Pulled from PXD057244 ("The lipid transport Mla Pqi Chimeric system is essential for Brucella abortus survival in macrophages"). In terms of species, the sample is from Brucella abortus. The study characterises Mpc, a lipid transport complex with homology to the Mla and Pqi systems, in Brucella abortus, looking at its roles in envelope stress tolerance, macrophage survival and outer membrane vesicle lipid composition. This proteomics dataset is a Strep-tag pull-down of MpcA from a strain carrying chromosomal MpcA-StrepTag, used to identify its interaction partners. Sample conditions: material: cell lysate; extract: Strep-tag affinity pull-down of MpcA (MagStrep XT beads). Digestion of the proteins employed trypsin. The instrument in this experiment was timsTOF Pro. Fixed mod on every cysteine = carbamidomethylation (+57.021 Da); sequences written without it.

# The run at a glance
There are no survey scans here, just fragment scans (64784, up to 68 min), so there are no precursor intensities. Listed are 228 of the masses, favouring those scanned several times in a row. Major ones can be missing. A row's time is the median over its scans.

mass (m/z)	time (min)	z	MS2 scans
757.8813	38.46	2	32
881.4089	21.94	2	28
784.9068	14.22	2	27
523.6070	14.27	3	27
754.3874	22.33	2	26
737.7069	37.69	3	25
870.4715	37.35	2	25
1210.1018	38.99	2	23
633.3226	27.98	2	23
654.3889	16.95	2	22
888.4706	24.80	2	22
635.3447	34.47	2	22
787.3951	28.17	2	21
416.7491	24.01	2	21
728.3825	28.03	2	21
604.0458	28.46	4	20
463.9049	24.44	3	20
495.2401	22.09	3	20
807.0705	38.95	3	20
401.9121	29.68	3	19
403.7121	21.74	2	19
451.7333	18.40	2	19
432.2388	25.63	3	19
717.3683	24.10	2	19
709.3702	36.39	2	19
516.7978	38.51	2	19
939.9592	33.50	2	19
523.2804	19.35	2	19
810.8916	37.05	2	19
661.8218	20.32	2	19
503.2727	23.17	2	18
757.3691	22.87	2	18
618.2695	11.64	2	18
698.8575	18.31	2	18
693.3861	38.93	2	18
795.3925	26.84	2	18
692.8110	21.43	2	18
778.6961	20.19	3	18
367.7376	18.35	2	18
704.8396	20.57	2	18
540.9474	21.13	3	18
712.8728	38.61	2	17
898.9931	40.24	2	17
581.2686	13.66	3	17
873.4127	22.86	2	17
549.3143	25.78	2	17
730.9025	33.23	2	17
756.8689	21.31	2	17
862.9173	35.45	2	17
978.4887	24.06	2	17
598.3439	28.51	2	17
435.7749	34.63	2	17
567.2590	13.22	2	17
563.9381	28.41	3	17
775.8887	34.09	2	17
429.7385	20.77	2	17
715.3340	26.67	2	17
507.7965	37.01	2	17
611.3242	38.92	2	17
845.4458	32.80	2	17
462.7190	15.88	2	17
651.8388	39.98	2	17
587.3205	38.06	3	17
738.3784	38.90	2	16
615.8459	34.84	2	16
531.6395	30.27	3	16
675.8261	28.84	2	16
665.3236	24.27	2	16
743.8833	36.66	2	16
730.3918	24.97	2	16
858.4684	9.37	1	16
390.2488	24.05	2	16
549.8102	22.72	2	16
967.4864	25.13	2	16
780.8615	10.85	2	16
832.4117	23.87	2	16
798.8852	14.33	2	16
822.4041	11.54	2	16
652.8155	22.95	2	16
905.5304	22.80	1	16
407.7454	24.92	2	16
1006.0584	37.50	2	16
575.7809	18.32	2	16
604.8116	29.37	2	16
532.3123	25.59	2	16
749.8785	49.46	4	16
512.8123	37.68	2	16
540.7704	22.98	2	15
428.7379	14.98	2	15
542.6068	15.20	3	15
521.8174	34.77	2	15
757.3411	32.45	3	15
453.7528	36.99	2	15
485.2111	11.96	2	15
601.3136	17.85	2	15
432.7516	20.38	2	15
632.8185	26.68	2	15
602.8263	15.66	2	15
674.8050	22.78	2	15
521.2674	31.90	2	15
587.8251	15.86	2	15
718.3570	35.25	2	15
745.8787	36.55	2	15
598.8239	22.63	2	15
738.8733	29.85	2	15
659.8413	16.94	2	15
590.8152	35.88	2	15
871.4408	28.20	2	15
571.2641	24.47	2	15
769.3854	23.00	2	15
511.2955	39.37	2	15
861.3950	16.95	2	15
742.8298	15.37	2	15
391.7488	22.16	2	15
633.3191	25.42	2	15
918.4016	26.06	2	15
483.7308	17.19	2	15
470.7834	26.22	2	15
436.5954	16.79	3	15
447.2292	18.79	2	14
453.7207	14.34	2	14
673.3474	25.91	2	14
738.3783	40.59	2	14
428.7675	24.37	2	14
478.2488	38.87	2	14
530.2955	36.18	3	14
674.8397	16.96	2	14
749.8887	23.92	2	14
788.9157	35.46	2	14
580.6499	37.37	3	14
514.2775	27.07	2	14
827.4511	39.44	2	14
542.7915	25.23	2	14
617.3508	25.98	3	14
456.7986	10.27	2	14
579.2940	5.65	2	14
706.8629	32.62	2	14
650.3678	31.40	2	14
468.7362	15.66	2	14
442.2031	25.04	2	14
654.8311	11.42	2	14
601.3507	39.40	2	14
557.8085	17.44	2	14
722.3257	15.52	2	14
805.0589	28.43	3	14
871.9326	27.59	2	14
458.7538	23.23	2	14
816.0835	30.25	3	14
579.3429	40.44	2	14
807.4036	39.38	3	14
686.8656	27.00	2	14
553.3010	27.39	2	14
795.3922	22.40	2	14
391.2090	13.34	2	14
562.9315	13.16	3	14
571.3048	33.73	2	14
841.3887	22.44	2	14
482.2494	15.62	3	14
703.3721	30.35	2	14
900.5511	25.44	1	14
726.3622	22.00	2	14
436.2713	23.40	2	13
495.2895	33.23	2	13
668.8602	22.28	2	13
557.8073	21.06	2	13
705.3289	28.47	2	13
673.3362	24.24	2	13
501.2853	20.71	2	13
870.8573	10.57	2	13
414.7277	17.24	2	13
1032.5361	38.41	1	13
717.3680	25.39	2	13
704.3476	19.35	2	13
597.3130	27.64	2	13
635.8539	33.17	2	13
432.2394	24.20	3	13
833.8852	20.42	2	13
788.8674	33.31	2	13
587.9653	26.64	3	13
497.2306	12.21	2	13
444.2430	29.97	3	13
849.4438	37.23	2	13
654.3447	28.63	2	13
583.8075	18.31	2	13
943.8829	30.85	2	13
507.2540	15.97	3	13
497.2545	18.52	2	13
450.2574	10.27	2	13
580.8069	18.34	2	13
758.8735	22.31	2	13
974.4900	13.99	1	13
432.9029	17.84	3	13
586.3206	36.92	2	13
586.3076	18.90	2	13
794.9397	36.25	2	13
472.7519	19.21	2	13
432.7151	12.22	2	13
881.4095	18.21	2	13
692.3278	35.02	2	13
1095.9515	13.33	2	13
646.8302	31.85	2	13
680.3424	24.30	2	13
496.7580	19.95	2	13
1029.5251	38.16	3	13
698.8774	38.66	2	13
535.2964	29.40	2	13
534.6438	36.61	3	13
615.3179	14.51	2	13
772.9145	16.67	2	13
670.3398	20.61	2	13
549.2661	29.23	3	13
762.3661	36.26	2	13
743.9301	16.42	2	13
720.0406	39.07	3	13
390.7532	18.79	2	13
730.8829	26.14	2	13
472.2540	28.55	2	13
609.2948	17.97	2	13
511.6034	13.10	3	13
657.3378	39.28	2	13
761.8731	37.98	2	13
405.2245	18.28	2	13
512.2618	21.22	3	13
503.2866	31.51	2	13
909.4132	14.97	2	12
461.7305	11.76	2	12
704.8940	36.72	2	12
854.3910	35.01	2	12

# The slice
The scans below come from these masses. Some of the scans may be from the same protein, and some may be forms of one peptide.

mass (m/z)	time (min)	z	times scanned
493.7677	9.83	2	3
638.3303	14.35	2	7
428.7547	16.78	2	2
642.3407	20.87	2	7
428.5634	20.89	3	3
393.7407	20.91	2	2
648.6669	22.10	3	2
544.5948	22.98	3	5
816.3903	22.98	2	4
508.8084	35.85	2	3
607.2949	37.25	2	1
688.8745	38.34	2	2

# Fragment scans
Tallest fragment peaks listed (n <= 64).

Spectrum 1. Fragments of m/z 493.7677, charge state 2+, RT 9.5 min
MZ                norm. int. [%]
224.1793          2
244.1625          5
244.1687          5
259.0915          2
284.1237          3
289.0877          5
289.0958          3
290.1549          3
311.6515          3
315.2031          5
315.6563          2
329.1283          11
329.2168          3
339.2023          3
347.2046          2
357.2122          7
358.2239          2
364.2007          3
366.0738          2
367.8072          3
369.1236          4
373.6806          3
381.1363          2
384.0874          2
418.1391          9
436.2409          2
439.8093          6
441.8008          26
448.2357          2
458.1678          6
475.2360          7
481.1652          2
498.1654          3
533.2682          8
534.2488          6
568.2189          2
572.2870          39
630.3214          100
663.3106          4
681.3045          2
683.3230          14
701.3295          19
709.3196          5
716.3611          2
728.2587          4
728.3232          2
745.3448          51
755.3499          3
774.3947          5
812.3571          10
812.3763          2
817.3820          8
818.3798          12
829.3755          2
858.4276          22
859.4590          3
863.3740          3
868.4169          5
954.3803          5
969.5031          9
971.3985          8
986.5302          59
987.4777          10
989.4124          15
Assignment: KIDPGEATR 0.99
Peak annotations:
ion	m/z
b2-H2O	224.18
int(PGE)	284.12
a3	329.22
b3-H2O	339.20
y3	347.20
b3	357.21
y5	533.27
y6	630.32
y7-NH3	728.32
y7	745.34
y8	858.43
precursor	986.53

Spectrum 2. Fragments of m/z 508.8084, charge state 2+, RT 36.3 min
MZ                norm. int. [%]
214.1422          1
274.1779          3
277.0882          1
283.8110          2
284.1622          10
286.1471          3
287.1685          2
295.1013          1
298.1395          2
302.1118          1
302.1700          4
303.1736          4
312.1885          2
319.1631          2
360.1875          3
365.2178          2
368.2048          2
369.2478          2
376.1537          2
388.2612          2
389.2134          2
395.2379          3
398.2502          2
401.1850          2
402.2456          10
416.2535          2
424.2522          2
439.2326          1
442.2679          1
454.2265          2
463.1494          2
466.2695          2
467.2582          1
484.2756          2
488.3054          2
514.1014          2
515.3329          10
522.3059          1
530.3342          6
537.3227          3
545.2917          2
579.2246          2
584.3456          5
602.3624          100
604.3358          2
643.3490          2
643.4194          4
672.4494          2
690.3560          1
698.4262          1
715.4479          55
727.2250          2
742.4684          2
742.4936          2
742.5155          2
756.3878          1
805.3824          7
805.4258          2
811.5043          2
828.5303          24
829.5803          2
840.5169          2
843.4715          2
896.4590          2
Assignment: STLISLVQR 0.99
Peak annotations:
ion	m/z
a3	274.18
b3-H2O	284.16
y2-NH3	286.15
b3	302.17
y2	303.17
y3	402.25
b5-H2O	484.28
y4	515.33
y5-H2O	584.35
y5	602.36
y6-NH3	698.43
y6	715.45
y7-NH3	811.50
y7	828.53

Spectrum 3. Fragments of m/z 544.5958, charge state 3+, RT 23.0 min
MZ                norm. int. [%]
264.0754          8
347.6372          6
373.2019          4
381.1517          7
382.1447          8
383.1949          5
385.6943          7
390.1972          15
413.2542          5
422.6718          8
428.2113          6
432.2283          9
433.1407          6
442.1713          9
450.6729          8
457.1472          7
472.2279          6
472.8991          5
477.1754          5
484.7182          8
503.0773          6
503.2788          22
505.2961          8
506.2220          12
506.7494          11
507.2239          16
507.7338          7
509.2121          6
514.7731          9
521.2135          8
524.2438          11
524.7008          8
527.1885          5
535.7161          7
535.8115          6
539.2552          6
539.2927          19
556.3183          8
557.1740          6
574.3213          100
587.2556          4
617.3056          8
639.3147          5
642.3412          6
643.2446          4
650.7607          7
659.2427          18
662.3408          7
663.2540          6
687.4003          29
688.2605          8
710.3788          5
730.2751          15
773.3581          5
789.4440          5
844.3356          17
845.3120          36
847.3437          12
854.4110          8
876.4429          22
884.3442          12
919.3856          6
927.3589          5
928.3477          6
Assignment: DAHGYDANTIALNEK 0.99
Peak annotations:
ion	m/z
b4	381.15
y3	390.20
b8++	422.67
int(ALNE)	428.21
y4	503.28
b10-NH3++	521.21
y5-H2O	556.32
y5	574.32
y11-H2O++	617.31
b6	659.24
y6	687.40
b7	730.28
b8	844.34
b9-H2O	927.36
b9-NH3	928.35

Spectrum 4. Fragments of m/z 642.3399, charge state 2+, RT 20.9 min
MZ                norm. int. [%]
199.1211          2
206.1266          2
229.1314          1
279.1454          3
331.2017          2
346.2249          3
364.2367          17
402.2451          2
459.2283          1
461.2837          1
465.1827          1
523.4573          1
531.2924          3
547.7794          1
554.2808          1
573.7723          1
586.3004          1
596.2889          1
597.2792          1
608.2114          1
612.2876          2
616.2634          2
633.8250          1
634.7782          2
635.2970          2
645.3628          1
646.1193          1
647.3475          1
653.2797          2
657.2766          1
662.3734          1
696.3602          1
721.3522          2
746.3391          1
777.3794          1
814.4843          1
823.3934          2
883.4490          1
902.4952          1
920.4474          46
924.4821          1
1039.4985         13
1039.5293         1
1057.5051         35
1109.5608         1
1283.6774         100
Assignment: LIHPEYEAGVR 0.99
Peak annotations:
ion	m/z
b3-H2O	346.22
b3	364.24
y4	402.25
b4	461.28
y5	531.29
precursor-NH3++	633.83
y7	823.39
y8	920.45
y9-H2O	1039.50
y9	1057.51
b10	1109.56
precursor	1283.68

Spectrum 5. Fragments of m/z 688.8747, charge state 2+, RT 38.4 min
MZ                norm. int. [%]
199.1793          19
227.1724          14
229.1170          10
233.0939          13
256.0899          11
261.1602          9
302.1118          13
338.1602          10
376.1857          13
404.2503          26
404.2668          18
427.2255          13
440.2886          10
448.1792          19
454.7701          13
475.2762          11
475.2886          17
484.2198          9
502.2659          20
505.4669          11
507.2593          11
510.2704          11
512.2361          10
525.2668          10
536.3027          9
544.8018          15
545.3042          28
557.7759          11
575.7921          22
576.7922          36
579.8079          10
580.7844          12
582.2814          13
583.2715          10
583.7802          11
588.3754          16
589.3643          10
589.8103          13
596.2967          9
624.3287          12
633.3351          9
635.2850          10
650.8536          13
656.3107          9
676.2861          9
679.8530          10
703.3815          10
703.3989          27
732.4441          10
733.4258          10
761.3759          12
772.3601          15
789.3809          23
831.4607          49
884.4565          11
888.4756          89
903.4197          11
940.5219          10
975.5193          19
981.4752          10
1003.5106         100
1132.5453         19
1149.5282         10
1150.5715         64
Assignment: ILFDGQDIAGVTK 0.99
Peak annotations:
ion	m/z
a2	199.18
b2	227.17
int(DI)	229.12
int(LF)	261.16
int(LFD)	376.19
y4	404.25
y5	475.29
y10++	502.27
y11++	575.79
y6	588.38
y7	703.40
b7-NH3	772.36
b7	789.38
y8	831.46
b8-H2O	884.46
y9	888.48
y10	1003.51
y11	1150.57

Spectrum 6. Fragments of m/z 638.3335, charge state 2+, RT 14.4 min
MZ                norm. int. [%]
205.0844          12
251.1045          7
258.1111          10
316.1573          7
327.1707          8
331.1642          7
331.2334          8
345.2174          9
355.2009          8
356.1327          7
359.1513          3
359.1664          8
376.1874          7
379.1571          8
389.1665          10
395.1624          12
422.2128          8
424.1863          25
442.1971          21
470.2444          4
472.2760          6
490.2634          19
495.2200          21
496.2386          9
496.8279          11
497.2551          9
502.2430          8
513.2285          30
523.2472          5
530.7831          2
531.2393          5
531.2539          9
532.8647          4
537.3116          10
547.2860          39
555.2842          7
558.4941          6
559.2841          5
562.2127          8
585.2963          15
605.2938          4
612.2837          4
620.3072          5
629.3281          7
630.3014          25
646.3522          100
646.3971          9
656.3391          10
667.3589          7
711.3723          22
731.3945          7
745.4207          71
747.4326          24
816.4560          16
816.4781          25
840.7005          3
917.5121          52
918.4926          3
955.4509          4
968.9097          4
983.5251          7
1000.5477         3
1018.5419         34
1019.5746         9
Assignment: AGETTAVVGASGAGK 0.99
Peak annotations:
ion	m/z
b3	258.11
a4	331.16
b4	359.15
int(GETT)	389.17
b5-H2O	442.20
y6	490.26
b6-H2O	513.23
b6	531.24
y7	547.29
precursor-H2O++	629.33
b7	630.30
y8	646.35
b8-H2O	711.37
y9	745.42
y10	816.46
y11	917.51
y12-H2O	1000.55
y12	1018.54

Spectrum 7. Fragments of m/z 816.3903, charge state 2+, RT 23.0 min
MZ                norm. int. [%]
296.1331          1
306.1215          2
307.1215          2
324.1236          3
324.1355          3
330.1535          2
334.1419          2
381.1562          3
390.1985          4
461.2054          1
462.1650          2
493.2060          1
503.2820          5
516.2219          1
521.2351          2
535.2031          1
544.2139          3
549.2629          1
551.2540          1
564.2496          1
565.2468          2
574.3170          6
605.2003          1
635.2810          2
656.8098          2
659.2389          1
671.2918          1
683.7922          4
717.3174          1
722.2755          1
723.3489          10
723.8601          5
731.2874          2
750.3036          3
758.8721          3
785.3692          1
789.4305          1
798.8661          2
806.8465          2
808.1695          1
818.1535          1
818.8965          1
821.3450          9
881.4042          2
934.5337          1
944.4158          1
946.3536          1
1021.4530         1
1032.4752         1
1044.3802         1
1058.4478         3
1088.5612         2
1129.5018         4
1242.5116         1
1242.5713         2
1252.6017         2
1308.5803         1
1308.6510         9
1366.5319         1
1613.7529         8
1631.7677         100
The same neutral mass as scan 3, in a different charge state and at about the same time. Recurring here: that scan's b4, b6, y3, y4 and y5.
Assignment: DAHGYDANTIALNEK 0.99
Peak annotations:
ion	m/z
a3	296.13
b3-H2O	306.12
b3	324.14
b4	381.16
y3	390.20
y4	503.28
a5	516.22
b5	544.21
b11++	565.25
y5	574.32
b6	659.24
y13++	723.35
y14++	758.87
b10	1058.45
y10	1088.56
b11	1129.50
b12	1242.57
y12	1308.65
precursor	1631.77
Likely interfering peptide: YTSEESLADAADCAK (2+), giving y4 493.21, y6 635.28, y7 750.30, y8 821.35

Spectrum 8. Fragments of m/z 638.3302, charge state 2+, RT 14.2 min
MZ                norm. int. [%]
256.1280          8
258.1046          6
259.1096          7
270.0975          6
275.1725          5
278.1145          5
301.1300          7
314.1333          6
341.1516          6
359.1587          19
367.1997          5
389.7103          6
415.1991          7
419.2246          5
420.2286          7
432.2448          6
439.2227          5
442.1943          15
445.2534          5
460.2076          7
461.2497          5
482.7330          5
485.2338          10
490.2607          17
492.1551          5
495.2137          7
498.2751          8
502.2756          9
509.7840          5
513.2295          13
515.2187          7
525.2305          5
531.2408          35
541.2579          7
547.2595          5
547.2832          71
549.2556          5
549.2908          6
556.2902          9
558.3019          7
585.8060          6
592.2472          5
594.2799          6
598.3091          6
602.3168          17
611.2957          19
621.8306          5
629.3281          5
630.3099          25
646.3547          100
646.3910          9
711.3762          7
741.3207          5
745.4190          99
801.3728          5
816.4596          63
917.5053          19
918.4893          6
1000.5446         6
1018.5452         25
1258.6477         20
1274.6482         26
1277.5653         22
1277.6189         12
Same precursor as scan 6 and at about the same time. Recurring here: scan 6's b7, y6, y7, y8, y9, y10, y11 and y12.
Assignment: AGETTAVVGASGAGK 0.99
Peak annotations:
ion	m/z
b3	258.10
y3	275.17
b4-H2O	341.15
b4	359.16
y5	419.22
b5-H2O	442.19
b5	460.21
y6	490.26
y12++	509.78
b6-H2O	513.23
b6	531.24
y7	547.28
a7	602.32
precursor-H2O++	629.33
b7	630.31
y8	646.35
b8-H2O	711.38
y9	745.42
y10	816.46
y11	917.51
y12-H2O	1000.54
y12	1018.55

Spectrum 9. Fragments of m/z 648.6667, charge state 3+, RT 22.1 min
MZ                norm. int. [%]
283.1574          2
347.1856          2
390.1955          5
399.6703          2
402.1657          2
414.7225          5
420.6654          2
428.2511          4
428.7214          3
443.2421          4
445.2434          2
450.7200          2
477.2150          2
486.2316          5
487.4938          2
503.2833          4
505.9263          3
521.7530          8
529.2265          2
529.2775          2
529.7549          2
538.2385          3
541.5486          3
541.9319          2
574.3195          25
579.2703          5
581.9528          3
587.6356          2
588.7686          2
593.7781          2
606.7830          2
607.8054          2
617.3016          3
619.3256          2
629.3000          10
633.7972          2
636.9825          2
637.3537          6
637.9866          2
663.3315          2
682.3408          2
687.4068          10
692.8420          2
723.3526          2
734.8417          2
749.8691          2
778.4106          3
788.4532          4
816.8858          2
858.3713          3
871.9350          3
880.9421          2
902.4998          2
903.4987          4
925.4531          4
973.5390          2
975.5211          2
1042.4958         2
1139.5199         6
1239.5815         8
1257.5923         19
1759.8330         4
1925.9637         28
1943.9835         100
Against scan 7, the neutral mass is about 312.21 Da heavier. Shared peaks include scan 7's y3, y4, y5 and y13++.
Assignment: ALKDAHGYDANTIALNEK 0.99
Peak annotations:
ion	m/z
b7++	347.19
y3	390.20
int(DANT)	402.17
b4	428.25
b8++	428.72
y8-NH3++	443.24
b9++	486.23
y4	503.28
b10++	521.75
y5	574.32
y11-H2O++	617.30
b6-NH3	619.33
b12++	629.30
y6	687.41
y13++	723.35
y14-H2O++	749.87
y7	788.45
y16-NH3++	871.94
y8	902.50
y9	973.54
b10	1042.50
b11-NH3	1139.52
b12-H2O	1239.58
b12	1257.59
y16	1759.83
precursor	1943.98

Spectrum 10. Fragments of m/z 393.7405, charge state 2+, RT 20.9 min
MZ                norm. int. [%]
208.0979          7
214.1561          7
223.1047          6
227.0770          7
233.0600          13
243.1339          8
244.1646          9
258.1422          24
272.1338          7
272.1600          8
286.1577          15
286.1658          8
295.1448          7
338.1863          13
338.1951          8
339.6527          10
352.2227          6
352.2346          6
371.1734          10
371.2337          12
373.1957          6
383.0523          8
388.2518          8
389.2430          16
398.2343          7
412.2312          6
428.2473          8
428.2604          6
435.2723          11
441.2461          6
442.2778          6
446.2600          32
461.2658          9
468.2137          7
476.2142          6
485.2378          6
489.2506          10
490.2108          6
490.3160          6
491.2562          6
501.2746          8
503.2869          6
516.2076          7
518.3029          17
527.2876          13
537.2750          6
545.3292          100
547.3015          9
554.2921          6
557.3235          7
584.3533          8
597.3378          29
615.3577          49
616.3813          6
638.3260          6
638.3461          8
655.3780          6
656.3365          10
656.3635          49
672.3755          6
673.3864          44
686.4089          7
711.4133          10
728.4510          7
Assignment: LQVGLEK 0.65
Peak annotations:
ion	m/z
a2	214.16
y2-H2O	258.14
y3-H2O	371.23
y3	389.24
b4	398.23
y4-H2O	428.25
y4	446.26
y5	545.33
y6-H2O	655.38
y6-NH3	656.36
y6	673.39

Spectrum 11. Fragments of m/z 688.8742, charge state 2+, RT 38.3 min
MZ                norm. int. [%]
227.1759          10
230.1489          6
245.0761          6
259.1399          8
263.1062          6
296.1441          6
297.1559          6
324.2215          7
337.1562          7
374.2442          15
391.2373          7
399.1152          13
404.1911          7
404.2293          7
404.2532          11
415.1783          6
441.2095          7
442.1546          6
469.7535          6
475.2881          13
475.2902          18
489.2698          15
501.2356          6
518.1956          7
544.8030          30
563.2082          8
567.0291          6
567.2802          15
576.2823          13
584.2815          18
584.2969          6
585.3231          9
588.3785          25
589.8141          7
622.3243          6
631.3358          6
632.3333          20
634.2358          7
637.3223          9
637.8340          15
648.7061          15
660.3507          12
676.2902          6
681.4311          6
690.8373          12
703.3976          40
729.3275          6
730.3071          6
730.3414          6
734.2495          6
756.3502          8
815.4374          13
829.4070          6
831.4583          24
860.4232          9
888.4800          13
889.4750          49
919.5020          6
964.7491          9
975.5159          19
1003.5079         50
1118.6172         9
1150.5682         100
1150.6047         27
The same precursor as scan 5 and at about the same time. Shared peaks include that scan's y4, y5, y6, y7, y8, y9, y10 and y11.
Assignment: ILFDGQDIAGVTK 0.99
Peak annotations:
ion	m/z
b2	227.18
y2-H2O	230.15
b3	374.24
y4	404.25
y5	475.29
b4	489.27
y11-NH3++	567.28
y6	588.38
y12++	632.33
y7	703.40
y8	831.46
y9	888.48
y10	1003.51
y11	1150.57

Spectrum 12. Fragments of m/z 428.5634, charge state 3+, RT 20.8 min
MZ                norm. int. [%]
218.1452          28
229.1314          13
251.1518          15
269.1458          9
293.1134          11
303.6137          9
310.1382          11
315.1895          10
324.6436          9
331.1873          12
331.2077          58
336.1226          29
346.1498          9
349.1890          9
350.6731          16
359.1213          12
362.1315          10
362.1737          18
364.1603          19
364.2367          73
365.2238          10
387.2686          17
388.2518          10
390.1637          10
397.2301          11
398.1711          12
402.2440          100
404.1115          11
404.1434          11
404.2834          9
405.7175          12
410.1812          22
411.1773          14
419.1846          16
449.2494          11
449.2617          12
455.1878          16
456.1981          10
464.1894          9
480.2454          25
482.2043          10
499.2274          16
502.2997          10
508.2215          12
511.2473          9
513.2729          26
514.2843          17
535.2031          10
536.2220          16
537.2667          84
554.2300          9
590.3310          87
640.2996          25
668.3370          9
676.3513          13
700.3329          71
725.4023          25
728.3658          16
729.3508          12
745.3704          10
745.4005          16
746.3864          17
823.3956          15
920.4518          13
The same neutral mass as scan 4, at another charge and at about the same time. The peaks in common include scan 4's b3, y4, y7 and y8.
Assignment: LIHPEYEAGVR 0.99
Peak annotations:
ion	m/z
y3	331.21
int(HPE-H2O)	346.15
int(HPE)	364.16
b3	364.24
int(PEY)	390.16
y4	402.24
y5-H2O	513.27
b5	590.33
y6-H2O	676.35
y7	823.40
y8	920.45

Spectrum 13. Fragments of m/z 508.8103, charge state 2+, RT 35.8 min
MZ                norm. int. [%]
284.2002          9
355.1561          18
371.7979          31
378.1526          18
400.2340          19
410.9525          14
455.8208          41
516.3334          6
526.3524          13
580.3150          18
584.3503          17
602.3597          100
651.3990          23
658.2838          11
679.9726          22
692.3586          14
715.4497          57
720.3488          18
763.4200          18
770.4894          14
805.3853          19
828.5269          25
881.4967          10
The same precursor as scan 2. Shared peaks include that scan's y5, y6 and y7.
Assignment: STLISLVQR 0.90
Peak annotations:
ion	m/z
y5-H2O	584.35
y5	602.36
y6	715.45
y7	828.53

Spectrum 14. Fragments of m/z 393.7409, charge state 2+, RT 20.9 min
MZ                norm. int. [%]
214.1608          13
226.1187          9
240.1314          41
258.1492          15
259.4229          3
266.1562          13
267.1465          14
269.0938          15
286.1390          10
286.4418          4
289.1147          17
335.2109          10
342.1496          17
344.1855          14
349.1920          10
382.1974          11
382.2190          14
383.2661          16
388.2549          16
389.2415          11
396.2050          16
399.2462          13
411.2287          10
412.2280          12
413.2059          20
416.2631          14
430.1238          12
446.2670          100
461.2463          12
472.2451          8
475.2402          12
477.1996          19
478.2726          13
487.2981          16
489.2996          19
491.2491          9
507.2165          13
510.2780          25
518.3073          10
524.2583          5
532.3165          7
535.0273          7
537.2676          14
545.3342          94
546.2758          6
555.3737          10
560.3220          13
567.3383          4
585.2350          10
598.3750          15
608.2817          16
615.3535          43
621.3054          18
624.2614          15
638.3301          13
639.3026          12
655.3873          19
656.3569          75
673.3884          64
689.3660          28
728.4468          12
Assignment: LQVGLEK 0.75
Peak annotations:
ion	m/z
y2-H2O	258.15
y3	389.24
y4	446.27
y5	545.33
y6-H2O	655.39
y6-NH3	656.36
y6	673.39

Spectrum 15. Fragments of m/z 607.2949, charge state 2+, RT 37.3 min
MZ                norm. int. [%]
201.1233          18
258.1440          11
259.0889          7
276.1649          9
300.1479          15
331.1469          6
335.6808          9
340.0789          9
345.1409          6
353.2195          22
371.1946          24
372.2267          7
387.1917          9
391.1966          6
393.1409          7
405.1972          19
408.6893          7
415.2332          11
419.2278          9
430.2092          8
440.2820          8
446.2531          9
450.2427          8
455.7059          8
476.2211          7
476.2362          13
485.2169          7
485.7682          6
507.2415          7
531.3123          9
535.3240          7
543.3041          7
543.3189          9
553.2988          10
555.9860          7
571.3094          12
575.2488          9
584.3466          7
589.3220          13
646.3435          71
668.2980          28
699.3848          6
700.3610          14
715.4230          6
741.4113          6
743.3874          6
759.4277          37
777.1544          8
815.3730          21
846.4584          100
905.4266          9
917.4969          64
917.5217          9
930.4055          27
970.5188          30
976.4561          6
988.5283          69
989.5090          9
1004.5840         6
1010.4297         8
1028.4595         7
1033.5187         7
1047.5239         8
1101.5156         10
Assignment: LGLDFYNDTR 0.90
Peak annotations:
ion	m/z
y2	276.16
y3	391.20
y5	668.30
y6	815.37
y7	930.41

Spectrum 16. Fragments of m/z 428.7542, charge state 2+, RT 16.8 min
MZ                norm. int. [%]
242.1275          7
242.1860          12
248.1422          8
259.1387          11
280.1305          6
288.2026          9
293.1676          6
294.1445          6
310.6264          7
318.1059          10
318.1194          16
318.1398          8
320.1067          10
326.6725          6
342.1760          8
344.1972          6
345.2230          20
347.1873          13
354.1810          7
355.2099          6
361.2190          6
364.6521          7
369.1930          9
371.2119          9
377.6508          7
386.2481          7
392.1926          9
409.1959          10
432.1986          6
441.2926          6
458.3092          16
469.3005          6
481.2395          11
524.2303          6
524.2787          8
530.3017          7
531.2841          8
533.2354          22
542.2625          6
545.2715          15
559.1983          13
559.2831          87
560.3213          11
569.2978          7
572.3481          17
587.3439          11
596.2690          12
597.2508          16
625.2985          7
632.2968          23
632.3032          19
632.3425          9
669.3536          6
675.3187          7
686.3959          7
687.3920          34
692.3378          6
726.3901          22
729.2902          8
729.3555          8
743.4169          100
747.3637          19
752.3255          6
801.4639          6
Assignment: IGNNLVAR 0.99
Peak annotations:
ion	m/z
int(NNL)	342.18
y3	345.22
y4	458.31
y5	572.35
y6	686.40
y7-NH3	726.39
y7	743.42

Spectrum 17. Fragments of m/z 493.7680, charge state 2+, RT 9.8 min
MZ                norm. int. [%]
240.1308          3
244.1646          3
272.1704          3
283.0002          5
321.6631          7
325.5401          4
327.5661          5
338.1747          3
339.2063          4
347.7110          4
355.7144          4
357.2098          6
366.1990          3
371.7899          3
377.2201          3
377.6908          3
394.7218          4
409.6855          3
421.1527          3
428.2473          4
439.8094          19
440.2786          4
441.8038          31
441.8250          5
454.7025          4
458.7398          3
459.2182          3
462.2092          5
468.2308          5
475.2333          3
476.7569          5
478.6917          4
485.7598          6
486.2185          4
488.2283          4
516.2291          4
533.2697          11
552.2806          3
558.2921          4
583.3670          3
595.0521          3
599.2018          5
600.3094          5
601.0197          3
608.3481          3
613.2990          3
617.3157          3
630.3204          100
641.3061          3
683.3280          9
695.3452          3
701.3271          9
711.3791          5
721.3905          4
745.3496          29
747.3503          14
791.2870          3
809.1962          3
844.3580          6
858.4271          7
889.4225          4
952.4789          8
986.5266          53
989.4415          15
Same precursor as scan 1 and at about the same time. The peaks in common include that scan's b3, y5, y6, y7 and y8.
Assignment: KIDPGEATR 0.99
Peak annotations:
ion	m/z
b3-H2O	339.21
b3	357.21
y4-NH3	459.22
y5	533.27
y6-NH3	613.30
y6	630.32
b7	711.38
y7	745.35
y8	858.43
precursor	986.53

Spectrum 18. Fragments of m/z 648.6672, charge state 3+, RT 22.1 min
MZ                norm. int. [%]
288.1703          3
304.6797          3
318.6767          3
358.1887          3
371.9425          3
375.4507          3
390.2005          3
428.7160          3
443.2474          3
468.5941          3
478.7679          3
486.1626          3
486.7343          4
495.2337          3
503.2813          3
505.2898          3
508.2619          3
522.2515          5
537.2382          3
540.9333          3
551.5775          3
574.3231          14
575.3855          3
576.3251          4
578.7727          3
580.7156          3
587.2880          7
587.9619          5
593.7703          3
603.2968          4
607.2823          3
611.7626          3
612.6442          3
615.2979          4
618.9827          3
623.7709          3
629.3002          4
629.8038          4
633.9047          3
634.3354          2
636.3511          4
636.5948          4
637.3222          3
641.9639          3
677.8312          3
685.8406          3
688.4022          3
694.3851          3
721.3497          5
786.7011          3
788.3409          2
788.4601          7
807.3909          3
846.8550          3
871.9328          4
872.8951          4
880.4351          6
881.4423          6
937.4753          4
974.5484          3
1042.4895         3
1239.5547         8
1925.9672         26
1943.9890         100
Same precursor as scan 9 and at about the same time. The peaks in common include that scan's b8++, b10, b12++, y3, y4, y5 and y7.
Assignment: ALKDAHGYDANTIALNEK 0.99
Peak annotations:
ion	m/z
b6++	318.68
y3	390.20
b8++	428.72
y4	503.28
y5	574.32
b11++	578.77
b12++	629.30
b12++ iso1	629.80
b6	636.35
b13++	685.84
b14++	721.35
y7	788.46
y15-H2O++	807.39
y16-NH3++	871.93
y16++	880.44
b10	1042.49
b12-H2O	1239.55
precursor	1943.99

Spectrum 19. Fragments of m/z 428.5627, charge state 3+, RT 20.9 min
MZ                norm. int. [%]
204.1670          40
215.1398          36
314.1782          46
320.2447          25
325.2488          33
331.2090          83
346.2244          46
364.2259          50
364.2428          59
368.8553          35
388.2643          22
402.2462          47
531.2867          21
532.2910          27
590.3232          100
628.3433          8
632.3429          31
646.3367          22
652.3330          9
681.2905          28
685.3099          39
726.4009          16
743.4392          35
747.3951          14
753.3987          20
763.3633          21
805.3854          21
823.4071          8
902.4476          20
The same neutral mass as scan 4, in a different charge state and at about the same time. The peaks in common include that scan's y4, y5 and y7.
Assignment: LIHPEYEAGVR 0.99
Peak annotations:
ion	m/z
y3-NH3	314.18
y3	331.21
b3-H2O	346.22
y4	402.25
y5	531.29
b5	590.32
b6	753.40
y7-H2O	805.39
y7	823.41
y8-H2O	902.45

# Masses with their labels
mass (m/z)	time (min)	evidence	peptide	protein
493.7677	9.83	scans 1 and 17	KIDPGEATR	ABC transporter, ATP-binding/permease protein (Q576R5)
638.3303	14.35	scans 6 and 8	AGETTAVVGASGAGK	ABC transporter, ATP-binding/permease protein (Q576R5)
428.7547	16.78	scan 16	IGNNLVAR	ABC transporter, ATP-binding/permease protein (Q576R5)
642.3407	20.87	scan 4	LIHPEYEAGVR	katA
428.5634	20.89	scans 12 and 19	LIHPEYEAGVR	katA
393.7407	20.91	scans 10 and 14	LQVGLEK (uncertain)	ABC transporter, ATP-binding/permease protein (Q576R5), if the peptide is right
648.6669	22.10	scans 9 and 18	ALKDAHGYDANTIALNEK	katA
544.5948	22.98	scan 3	DAHGYDANTIALNEK	katA
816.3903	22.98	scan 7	DAHGYDANTIALNEK	katA
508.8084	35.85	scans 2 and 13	STLISLVQR	ABC transporter, ATP-binding/permease protein (Q576R5)
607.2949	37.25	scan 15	LGLDFYNDTR	ABC transporter, ATP-binding/permease protein (Q576R5)
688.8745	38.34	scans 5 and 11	ILFDGQDIAGVTK	ABC transporter, ATP-binding/permease protein (Q576R5)

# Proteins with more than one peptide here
- Scans 1, 2, 5, 6, 8, 11, 13, 15, 16 and 17: 6 peptides of ABC transporter, ATP-binding/permease protein (BruAb2_0990, Q576R5). These scans cover residues 12-20, 102-109, 121-130, 379-402 and 411-423 of its 611 residues. Scans 10 and 14 may belong here too.
- Scans 3, 4, 7, 9, 12, 18 and 19: 3 peptides of Catalase (katA, P0A327). These scans cover residues 465-475 and 477-494 of its 499 residues.